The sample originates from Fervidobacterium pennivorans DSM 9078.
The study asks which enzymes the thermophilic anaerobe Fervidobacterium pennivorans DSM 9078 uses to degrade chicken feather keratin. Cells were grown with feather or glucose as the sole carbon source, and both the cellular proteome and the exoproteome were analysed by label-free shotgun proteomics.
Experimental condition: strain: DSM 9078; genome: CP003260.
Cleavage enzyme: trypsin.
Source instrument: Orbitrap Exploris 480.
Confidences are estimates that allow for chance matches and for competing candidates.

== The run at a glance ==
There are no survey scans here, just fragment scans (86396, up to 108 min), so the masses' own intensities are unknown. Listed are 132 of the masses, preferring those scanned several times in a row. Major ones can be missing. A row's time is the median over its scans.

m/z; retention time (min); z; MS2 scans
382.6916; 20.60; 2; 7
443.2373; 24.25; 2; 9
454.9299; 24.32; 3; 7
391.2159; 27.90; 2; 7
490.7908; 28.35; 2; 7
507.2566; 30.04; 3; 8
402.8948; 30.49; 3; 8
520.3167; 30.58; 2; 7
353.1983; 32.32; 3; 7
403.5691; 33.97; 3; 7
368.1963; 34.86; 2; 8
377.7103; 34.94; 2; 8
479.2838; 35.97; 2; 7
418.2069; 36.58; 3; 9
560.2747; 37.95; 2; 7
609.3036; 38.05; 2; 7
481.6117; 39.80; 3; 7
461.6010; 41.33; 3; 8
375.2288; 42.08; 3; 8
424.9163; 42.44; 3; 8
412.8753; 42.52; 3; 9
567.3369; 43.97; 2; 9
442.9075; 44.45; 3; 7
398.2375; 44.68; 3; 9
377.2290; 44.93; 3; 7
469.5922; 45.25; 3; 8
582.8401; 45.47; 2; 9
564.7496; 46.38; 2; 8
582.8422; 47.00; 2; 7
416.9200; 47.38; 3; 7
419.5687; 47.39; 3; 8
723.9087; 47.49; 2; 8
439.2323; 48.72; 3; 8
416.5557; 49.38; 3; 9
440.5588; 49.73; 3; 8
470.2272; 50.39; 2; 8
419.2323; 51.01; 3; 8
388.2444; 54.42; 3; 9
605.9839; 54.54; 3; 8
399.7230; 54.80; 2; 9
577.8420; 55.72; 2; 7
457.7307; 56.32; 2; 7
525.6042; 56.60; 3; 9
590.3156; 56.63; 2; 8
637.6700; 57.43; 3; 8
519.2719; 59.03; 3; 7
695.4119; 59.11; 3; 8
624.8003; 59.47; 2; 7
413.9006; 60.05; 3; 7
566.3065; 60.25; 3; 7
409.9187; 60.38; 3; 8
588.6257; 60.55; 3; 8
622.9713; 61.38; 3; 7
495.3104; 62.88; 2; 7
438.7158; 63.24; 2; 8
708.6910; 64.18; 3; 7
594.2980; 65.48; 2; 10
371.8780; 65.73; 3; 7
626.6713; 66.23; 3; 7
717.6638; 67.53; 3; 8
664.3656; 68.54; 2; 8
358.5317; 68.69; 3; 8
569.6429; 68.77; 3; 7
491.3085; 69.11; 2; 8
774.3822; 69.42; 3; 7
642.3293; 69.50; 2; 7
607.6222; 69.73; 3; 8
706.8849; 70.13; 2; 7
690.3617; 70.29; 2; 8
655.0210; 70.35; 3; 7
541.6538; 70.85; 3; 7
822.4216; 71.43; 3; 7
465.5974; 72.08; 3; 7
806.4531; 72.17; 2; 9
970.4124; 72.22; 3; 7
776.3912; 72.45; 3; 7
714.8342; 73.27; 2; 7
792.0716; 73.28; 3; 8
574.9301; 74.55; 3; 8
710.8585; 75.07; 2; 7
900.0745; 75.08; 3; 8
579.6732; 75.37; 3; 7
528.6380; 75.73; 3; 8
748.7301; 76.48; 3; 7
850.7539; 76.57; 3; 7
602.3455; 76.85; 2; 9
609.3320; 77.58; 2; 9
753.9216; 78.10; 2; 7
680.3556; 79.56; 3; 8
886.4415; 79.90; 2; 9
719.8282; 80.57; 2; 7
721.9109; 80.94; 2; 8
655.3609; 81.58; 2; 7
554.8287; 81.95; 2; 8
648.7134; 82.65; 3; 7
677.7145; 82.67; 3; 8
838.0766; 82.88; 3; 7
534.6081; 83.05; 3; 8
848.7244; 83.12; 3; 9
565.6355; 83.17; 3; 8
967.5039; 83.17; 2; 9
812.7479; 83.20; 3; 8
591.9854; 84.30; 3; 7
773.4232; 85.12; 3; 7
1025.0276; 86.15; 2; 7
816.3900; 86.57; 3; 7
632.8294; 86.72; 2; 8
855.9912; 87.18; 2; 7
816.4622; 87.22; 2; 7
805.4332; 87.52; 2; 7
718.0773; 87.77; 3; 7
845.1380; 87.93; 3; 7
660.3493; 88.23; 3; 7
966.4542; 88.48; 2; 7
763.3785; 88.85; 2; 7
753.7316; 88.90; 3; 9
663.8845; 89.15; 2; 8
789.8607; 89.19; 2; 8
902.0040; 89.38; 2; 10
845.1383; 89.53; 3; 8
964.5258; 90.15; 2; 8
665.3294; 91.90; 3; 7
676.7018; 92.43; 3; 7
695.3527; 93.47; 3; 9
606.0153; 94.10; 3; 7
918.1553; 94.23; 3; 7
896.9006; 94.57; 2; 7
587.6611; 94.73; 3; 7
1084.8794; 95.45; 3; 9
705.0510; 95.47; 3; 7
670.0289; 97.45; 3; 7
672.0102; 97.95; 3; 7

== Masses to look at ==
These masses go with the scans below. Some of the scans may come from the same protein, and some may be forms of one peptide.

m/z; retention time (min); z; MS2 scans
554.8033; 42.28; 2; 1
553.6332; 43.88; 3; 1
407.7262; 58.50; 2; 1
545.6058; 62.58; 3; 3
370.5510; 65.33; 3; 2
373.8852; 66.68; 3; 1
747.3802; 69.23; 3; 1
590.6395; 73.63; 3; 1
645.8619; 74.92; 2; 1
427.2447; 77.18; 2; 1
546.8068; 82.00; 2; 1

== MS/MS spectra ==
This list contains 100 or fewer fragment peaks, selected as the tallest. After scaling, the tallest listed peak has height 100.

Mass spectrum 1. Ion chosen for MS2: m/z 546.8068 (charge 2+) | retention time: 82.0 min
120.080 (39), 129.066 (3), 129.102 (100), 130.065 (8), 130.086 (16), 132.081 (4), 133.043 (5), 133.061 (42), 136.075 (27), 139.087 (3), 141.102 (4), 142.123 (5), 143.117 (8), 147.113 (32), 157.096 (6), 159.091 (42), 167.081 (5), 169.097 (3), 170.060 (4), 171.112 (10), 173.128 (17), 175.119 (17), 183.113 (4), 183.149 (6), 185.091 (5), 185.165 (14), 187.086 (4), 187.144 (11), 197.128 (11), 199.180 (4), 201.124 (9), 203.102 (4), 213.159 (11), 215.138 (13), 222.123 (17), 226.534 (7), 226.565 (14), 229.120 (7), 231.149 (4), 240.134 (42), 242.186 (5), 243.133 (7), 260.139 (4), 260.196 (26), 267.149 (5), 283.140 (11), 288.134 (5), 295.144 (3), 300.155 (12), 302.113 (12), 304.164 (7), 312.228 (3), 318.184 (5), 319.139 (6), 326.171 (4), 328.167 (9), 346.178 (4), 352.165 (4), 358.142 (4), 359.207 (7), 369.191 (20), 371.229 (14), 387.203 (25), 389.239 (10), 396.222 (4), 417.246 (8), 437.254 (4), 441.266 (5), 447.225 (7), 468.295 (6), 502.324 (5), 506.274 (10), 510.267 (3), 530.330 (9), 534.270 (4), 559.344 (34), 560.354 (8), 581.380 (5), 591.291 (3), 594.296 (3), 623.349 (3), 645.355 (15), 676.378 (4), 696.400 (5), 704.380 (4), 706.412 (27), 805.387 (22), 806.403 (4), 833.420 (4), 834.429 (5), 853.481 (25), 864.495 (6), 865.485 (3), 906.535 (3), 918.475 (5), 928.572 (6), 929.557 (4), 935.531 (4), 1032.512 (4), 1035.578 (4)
Leading candidate: [Gln->pyro-Glu]-QKFFGIELK (confident, 99%)
Source protein: Lactate dehydrogenase-like oxidoreductase (Ferpe_0133, H9U9U5)
Peaks accounted for: 120.080 (imm. F), 129.102 (y1-H2O), 130.086 (y1-NH3), 147.113 (y1), 222.123 (b2-H2O), 240.134 (b2), 242.186 (y2-H2O), 260.196 (y2), 300.155 (int. GIE), 352.165 (int. FFG), 359.207 (a3), 369.191 (b3-H2O), 371.229 (y3-H2O), 387.203 (b3), 389.239 (y3), 447.225 (int. FGIE), 502.324 (y4), 506.274 (a4), 534.270 (b4), 559.344 (y5), 591.291 (b5), 676.378 (a6), 704.380 (b6), 706.412 (y6), 833.420 (b7), 853.481 (y7)

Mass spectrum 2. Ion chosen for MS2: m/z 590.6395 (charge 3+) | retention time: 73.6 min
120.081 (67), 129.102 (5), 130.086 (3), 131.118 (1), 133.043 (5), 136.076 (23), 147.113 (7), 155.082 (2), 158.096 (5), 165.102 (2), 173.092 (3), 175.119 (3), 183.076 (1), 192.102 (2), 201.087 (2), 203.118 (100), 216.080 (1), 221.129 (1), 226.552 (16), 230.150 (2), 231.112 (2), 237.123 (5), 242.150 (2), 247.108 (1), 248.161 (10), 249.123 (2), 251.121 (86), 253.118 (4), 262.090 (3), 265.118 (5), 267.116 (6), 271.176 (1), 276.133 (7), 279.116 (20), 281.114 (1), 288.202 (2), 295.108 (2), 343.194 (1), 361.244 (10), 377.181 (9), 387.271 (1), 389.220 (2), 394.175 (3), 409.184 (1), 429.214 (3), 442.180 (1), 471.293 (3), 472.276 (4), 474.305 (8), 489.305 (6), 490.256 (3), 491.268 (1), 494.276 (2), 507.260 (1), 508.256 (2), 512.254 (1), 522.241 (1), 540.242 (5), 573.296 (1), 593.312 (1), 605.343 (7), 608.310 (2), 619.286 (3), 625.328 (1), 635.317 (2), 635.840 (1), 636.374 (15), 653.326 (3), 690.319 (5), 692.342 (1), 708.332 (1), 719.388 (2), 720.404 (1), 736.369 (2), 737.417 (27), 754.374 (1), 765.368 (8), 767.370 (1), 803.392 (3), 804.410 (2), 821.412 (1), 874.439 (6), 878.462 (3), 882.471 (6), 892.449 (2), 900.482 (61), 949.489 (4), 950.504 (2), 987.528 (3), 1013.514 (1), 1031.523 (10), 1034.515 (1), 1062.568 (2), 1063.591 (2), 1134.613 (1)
Leading candidate: EAVAEHAIALC[Carbamidomethyl]MSVLR (probable, 90%)
Source protein: Lactate dehydrogenase-like oxidoreductase (Ferpe_0133, H9U9U5)
Peaks accounted for: 133.043 (imm. C(cam)), 173.092 (a2), 175.119 (y1), 183.076 (b2-H2O), 201.087 (b2), 271.176 (y2-NH3), 288.202 (y2), 387.271 (y3), 474.305 (y4), 605.343 (y5), 619.286 (b6-H2O), 635.840 (y11²⁺), 690.319 (b7-H2O), 708.332 (b7), 765.368 (y6), 803.392 (b8-H2O), 821.412 (b8), 874.439 (b9-H2O), 878.462 (y7), 892.449 (b9), 949.489 (y8), 987.528 (b10-H2O), 1062.568 (y9)

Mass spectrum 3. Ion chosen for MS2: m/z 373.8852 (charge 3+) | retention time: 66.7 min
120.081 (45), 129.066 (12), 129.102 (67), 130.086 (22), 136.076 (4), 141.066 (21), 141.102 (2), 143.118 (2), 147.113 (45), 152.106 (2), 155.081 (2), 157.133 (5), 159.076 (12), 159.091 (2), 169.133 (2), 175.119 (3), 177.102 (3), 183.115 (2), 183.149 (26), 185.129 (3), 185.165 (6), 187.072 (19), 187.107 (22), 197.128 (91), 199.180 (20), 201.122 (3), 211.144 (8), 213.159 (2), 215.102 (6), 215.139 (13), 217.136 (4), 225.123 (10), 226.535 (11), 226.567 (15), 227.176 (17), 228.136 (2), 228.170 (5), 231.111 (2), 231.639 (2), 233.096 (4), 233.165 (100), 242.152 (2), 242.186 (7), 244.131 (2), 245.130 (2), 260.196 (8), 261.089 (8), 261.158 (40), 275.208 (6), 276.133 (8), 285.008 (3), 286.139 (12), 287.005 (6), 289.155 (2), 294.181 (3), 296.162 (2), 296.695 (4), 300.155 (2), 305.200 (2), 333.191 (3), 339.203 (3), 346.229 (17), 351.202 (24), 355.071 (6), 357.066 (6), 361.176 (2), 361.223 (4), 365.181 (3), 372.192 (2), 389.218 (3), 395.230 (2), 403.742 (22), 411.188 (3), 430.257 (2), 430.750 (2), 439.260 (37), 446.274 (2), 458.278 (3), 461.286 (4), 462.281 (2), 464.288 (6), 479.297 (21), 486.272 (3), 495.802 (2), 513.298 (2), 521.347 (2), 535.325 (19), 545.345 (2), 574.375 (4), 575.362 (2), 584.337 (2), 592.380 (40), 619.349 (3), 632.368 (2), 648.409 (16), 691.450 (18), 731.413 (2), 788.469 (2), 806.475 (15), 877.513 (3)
Leading candidate: ELADVLKGFK (confident, 99%)
Source protein: Lactate dehydrogenase-like oxidoreductase (Ferpe_0133, H9U9U5)
Peaks accounted for: 120.081 (imm. F), 129.102 (y1-H2O), 130.086 (y1-NH3), 147.113 (y1), 215.139 (a2), 225.123 (b2-H2O), 231.639 (y4-NH3²⁺), 286.139 (int. ADV), 294.181 (y2), 296.162 (b3-H2O), 296.695 (y5²⁺), 300.155 (int. LAD), 333.191 (y3-H2O), 346.229 (y6²⁺), 351.202 (y3), 395.230 (y7-NH3²⁺), 403.742 (y7²⁺), 411.188 (b4-H2O), 430.257 (y8-H2O²⁺), 430.750 (y8-NH3²⁺), 439.260 (y8²⁺), 446.274 (int. LKGF), 461.286 (y4-H2O), 479.297 (y4), 495.802 (y9²⁺), 592.380 (y5), 691.450 (y6), 788.469 (y7-H2O), 806.475 (y7), 877.513 (y8)

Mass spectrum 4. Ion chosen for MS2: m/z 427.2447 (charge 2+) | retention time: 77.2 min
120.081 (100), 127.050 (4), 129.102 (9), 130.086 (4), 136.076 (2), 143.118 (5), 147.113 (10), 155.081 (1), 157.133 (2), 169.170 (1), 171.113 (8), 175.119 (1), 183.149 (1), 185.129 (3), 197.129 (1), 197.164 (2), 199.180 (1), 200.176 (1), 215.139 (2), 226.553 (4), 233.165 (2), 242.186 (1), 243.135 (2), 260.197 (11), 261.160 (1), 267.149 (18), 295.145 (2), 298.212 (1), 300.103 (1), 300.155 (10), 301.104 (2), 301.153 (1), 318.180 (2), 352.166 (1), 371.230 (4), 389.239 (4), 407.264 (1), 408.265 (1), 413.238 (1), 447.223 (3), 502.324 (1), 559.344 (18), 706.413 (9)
Compared with scan 1, this peptide measures about 239.12 Da lighter. The peaks in common include scan 1's y1, y2, y3, y4, y5 and y6. Moved by the same mass: that scan's b4 to 295.145 (b2 here), b5 to 352.166 (b3 here).
Leading candidate: FFGIELK (confident, 99%)
Source protein: Lactate dehydrogenase-like oxidoreductase (Ferpe_0133, H9U9U5)
Peaks accounted for: 120.081 (imm. F), 129.102 (y1-H2O), 130.086 (y1-NH3), 143.118 (int. GI-CO), 147.113 (y1), 171.113 (int. GI), 215.139 (int. IE-CO), 242.186 (y2-H2O), 243.135 (int. IE), 260.197 (y2), 267.149 (a2), 295.145 (b2), 300.155 (int. GIE), 318.180 (int. FGI), 352.166 (b3), 371.230 (y3-H2O), 389.239 (y3), 413.238 (int. GIEL), 447.223 (int. FGIE), 502.324 (y4), 559.344 (y5), 706.413 (y6)

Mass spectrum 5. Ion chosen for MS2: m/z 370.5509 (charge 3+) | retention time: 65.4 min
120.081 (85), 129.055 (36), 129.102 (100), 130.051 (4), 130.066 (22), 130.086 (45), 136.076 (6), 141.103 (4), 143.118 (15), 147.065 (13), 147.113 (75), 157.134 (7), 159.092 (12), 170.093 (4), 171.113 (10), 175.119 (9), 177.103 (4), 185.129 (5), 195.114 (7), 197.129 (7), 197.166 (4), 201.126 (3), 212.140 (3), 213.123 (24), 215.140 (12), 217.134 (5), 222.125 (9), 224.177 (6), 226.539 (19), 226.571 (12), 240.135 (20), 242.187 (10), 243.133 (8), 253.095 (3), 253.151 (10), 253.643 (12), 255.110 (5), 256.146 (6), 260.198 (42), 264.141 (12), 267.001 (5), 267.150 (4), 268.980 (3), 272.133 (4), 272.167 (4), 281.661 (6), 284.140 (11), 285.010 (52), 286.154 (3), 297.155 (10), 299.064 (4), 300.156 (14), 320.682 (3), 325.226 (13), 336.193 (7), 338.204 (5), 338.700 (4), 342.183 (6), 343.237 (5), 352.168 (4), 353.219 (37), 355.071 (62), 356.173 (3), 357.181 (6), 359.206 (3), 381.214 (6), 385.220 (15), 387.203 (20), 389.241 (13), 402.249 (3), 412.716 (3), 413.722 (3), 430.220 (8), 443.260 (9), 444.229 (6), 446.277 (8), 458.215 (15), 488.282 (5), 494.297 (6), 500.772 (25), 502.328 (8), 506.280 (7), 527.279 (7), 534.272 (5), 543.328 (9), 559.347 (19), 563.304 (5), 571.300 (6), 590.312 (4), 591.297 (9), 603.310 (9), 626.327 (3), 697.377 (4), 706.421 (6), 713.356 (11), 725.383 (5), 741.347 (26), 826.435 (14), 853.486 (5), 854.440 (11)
Against scan 1, the neutral mass is about 17.03 Da heavier. Shared peaks include scan 1's y1, y2, y3, y4, y5, y6 and y7.
Leading candidate: QKFFGIELK (confident, 99%)
Source protein: Lactate dehydrogenase-like oxidoreductase (Ferpe_0133, H9U9U5)
Peaks accounted for: 120.081 (b2-H2O²⁺), 129.102 (y1-H2O), 130.086 (y1-NH3), 147.113 (y1), 240.135 (b2-NH3), 242.187 (y2-H2O), 260.198 (y2), 267.150 (b4-H2O²⁺), 300.156 (int. GIE), 352.168 (int. FFG), 387.203 (b3-NH3), 389.241 (y3), 502.328 (y4), 534.272 (b4-NH3), 559.347 (y5), 590.312 (b5-H2O), 591.297 (b5-NH3), 706.421 (y6), 853.486 (y7)

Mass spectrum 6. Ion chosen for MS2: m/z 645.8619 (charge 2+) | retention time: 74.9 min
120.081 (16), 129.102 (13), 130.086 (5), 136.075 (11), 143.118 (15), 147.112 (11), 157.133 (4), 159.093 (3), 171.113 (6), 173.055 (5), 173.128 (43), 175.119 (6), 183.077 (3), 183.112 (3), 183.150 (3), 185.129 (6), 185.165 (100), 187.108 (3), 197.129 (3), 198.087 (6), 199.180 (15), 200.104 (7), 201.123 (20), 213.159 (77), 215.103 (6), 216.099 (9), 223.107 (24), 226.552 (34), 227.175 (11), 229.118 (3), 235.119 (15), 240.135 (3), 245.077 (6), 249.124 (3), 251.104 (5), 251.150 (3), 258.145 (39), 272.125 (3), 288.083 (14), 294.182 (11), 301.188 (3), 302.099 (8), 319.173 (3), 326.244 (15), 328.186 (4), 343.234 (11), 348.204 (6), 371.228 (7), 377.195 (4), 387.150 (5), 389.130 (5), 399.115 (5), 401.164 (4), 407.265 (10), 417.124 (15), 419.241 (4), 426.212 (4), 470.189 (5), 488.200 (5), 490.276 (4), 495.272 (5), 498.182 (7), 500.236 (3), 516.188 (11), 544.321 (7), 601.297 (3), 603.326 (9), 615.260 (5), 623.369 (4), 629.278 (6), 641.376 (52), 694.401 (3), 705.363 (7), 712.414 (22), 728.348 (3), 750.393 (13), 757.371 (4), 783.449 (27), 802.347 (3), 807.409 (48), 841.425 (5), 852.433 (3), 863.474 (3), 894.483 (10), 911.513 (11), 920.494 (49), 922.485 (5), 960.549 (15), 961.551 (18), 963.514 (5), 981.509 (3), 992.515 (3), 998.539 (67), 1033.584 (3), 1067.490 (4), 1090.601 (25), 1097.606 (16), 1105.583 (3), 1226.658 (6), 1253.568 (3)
Leading candidate: TVGIIGFGNIGSR (confident, 99%)
Source protein: Lactate dehydrogenase-like oxidoreductase (Ferpe_0133, H9U9U5)
Peaks accounted for: 120.081 (imm. F), 173.128 (a2), 175.119 (y1), 183.112 (b2-H2O), 201.123 (b2), 240.135 (b3-H2O), 258.145 (b3), 319.173 (y3), 343.234 (a4), 371.228 (b4), 603.326 (y6), 750.393 (y7), 807.409 (y8), 920.494 (y9), 1033.584 (y10), 1090.601 (y11)
Probable second peptide in the scan: VLIVDGDEVSQAAPHLFK (3+), giving 147.112 (y1), 213.159 (b2), 294.182 (y2), 326.244 (b3), 407.265 (y3), 544.321 (y4), 641.376 (y5), 712.414 (y6), 783.449 (y7), 841.425 (b8), 911.513 (y8), 998.539 (y9), 1097.606 (y10), 1226.658 (y11)

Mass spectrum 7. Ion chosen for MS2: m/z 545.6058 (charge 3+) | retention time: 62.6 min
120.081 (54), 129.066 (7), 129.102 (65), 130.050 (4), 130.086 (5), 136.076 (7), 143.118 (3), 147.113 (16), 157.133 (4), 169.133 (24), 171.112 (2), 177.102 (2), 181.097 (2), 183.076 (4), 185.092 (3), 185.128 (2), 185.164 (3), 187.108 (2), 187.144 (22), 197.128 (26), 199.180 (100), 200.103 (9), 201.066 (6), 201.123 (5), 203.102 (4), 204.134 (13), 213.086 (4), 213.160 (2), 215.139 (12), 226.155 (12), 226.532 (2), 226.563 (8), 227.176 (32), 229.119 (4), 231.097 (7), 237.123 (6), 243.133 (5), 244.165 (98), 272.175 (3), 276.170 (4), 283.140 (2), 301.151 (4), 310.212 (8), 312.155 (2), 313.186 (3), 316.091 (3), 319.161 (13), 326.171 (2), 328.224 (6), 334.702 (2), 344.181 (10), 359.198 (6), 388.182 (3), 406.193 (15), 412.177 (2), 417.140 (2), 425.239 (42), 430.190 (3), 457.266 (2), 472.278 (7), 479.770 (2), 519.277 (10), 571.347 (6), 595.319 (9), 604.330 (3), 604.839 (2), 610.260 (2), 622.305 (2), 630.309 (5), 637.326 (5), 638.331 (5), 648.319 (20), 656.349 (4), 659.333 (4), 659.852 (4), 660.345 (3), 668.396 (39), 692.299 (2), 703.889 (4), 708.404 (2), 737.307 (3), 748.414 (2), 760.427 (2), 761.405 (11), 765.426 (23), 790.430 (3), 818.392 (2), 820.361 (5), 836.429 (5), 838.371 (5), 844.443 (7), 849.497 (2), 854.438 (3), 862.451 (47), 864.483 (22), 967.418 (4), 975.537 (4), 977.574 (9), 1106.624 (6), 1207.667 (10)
Leading candidate: none found
A peptide near this m/z would explain some peaks: ILAQTEIVGLYERK (3+), giving 147.113 (y1), 227.176 (b2), 595.319 (y4), 708.404 (y5), 765.426 (y6), 977.574 (y8), 1106.624 (y9), 1207.667 (y10)

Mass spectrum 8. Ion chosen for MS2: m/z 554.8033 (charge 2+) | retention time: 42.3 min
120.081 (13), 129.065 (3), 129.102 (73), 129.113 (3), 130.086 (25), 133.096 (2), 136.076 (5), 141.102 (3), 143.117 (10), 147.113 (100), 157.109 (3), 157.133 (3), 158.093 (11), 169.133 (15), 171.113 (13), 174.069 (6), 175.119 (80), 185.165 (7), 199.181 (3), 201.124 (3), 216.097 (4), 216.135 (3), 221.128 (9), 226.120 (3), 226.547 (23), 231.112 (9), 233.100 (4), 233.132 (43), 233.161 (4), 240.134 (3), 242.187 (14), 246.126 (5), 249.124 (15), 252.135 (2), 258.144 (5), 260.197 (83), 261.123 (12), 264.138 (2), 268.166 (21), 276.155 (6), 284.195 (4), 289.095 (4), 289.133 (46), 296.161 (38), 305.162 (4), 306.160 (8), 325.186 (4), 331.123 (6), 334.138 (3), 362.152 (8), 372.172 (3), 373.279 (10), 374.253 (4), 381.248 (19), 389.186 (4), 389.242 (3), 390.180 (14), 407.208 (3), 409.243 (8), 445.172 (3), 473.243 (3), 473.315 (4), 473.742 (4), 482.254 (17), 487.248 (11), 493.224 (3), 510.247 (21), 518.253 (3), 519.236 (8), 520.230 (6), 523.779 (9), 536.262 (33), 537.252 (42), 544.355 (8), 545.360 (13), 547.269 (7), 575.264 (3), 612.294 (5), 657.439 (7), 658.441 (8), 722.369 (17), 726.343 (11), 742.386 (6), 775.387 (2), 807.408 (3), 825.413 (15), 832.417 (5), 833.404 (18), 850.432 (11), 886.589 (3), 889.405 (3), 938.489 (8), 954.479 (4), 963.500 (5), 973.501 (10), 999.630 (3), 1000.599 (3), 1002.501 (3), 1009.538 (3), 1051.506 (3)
Leading candidate: VAIVNSSSFGK (confident, 99%)
Source protein: Lactate dehydrogenase-like oxidoreductase (Ferpe_0133, H9U9U5)
Peaks accounted for: 120.081 (imm. F), 129.102 (y1-H2O), 130.086 (y1-NH3), 143.117 (a2), 147.113 (y1), 171.113 (b2), 284.195 (b3), 612.294 (y6), 726.343 (y7), 807.408 (y8-H2O), 825.413 (y8), 938.489 (y9), 1009.538 (y10)
Probable second peptide in the scan: M[Oxidation]IQGEFLEK (2+), giving 276.155 (y2), 389.186 (b3), 389.242 (y3), 722.369 (y6), 850.432 (y7)

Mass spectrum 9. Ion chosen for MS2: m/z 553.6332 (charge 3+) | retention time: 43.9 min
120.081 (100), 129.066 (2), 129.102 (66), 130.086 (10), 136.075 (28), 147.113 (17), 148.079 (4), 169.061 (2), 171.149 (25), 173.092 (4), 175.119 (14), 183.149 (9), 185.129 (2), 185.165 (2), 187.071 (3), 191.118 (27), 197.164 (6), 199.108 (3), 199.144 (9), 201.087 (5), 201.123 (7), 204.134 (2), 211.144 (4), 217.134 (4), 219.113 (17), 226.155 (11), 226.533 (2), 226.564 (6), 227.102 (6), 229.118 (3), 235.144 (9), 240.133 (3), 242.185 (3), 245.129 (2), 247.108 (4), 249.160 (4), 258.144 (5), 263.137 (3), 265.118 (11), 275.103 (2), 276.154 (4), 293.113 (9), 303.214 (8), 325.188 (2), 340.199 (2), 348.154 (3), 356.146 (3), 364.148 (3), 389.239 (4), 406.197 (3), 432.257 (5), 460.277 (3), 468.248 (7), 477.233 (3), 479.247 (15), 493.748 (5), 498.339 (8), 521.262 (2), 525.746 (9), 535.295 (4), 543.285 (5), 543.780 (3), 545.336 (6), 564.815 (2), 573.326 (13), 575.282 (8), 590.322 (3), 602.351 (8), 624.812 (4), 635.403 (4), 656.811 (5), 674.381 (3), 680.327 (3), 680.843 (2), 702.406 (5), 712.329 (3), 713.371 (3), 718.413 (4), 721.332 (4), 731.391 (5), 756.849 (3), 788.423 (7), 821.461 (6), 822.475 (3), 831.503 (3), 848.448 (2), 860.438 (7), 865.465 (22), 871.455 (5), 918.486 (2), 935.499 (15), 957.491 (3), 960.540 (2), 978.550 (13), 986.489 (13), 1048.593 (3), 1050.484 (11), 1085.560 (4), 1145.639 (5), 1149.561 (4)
Leading candidate: VVEGEPINGEHPLLR (probable, 90%)
Source protein: Lactate dehydrogenase-like oxidoreductase (Ferpe_0133, H9U9U5)
Peaks accounted for: 171.149 (a2), 175.119 (y1), 199.144 (b2), 468.248 (y8²⁺), 498.339 (y4), 564.815 (y10-NH3²⁺), 573.326 (y10²⁺), 635.403 (y5), 821.461 (y7), 918.486 (y8-NH3), 935.499 (y8), 1048.593 (y9), 1145.639 (y10)

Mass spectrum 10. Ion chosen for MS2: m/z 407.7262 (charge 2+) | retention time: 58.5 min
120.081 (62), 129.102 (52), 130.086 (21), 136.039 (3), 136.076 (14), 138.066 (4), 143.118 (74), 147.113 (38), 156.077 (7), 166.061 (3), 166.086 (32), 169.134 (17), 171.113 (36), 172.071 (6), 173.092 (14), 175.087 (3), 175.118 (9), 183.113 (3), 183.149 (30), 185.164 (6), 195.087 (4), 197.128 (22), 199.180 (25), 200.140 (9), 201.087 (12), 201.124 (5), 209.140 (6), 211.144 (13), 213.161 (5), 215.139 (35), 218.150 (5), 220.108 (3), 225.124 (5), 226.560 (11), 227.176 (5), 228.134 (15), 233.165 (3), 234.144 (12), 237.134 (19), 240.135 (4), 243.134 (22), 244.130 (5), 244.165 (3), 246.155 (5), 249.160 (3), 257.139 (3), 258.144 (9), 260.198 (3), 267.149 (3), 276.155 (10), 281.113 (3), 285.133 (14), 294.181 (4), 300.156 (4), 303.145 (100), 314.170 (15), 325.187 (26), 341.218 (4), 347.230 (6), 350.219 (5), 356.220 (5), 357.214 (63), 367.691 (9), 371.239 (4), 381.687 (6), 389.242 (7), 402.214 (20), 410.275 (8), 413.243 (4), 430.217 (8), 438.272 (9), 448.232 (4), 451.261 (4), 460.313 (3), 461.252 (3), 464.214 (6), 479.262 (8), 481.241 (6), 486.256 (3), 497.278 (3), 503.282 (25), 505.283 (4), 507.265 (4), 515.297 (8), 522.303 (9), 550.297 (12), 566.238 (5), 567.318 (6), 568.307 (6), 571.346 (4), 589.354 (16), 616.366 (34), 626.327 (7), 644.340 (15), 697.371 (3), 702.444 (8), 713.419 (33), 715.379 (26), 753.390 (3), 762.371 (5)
Leading candidate: VAEIVHF (confident, 99%)
Source protein: Lactate dehydrogenase-like oxidoreductase (Ferpe_0133, H9U9U5)
Peaks accounted for: 120.081 (imm. F), 143.118 (a2), 166.086 (y1), 171.113 (b2), 285.133 (y2-H2O), 300.156 (b3), 303.145 (y2), 314.170 (int. AEI), 325.187 (b6²⁺), 350.219 (int. IVH), 402.214 (y3), 413.243 (b4), 479.262 (int. EIVH), 515.297 (y4), 626.327 (y5-H2O), 644.340 (y5), 697.371 (y6-H2O), 715.379 (y6)

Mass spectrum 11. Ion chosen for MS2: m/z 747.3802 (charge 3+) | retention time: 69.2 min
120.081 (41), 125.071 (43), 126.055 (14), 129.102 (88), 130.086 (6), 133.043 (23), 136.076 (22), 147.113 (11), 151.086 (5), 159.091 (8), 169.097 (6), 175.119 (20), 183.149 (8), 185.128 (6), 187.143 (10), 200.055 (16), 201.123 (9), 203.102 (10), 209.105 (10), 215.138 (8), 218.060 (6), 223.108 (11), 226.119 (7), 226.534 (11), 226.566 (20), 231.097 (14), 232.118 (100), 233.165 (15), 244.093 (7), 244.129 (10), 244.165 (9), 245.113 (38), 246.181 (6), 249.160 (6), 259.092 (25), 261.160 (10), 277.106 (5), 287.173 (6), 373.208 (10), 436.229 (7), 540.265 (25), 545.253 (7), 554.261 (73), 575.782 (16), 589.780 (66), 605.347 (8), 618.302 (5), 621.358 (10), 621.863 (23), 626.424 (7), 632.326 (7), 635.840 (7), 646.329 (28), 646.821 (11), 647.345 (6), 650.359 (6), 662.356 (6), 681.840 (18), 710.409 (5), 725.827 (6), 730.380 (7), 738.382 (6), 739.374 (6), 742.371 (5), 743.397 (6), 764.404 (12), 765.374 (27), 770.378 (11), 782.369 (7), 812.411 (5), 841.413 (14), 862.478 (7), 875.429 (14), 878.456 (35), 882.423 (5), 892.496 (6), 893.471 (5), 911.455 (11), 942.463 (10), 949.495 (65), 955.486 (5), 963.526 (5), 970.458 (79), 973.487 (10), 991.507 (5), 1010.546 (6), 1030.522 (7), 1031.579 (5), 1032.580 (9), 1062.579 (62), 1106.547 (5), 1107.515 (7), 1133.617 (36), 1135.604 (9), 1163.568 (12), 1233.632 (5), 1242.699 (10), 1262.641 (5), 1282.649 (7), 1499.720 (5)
Against scan 2, this peptide measures about 470.22 Da heavier. The peaks in common include that scan's y1, y5, y6, y7, y8, y9 and y11²⁺.
Leading candidate: GGAEREAVAEHAIALC[Carbamidomethyl]MSVLR (confident, 99%)
Source protein: Lactate dehydrogenase-like oxidoreductase (Ferpe_0133, H9U9U5)
Peaks accounted for: 133.043 (imm. C(cam)), 175.119 (y1), 545.253 (b11-H2O²⁺), 554.261 (b11²⁺), 589.780 (b12²⁺), 605.347 (y5), 635.840 (y11²⁺), 646.329 (b13²⁺), 681.840 (b14²⁺), 738.382 (b15²⁺), 765.374 (y6), 770.378 (b8), 841.413 (b9), 878.456 (y7), 942.463 (a10), 949.495 (y8), 970.458 (b10), 1062.579 (y9), 1107.515 (b11), 1133.617 (y10)

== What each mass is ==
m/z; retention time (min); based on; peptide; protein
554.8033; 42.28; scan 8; VAIVNSSSFGK; Lactate dehydrogenase-like oxidoreductase (H9U9U5)
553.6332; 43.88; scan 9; VVEGEPINGEHPLLR; Lactate dehydrogenase-like oxidoreductase (H9U9U5)
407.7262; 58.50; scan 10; VAEIVHF; Lactate dehydrogenase-like oxidoreductase (H9U9U5)
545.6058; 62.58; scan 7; unknown; -
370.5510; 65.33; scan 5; QKFFGIELK; Lactate dehydrogenase-like oxidoreductase (H9U9U5)
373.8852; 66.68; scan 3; ELADVLKGFK; Lactate dehydrogenase-like oxidoreductase (H9U9U5)
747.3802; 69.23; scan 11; GGAEREAVAEHAIALC[Carbamidomethyl]MSVLR; Lactate dehydrogenase-like oxidoreductase (H9U9U5)
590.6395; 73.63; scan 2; EAVAEHAIALC[Carbamidomethyl]MSVLR; Lactate dehydrogenase-like oxidoreductase (H9U9U5)
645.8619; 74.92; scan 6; TVGIIGFGNIGSR; Lactate dehydrogenase-like oxidoreductase (H9U9U5)
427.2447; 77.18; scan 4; FFGIELK; Lactate dehydrogenase-like oxidoreductase (H9U9U5)
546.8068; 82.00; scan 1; [Gln->pyro-Glu]-QKFFGIELK; Lactate dehydrogenase-like oxidoreductase (H9U9U5)

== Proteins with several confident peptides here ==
- Scans 1, 2, 3, 4, 5, 6, 8, 9, 10 and 11: 9 peptides of Lactate dehydrogenase-like oxidoreductase (Ferpe_0133, H9U9U5). These scans cover residues 5-15, 43-52, 103-123, 141-149, 152-171 and 267-281 of its 339 residues.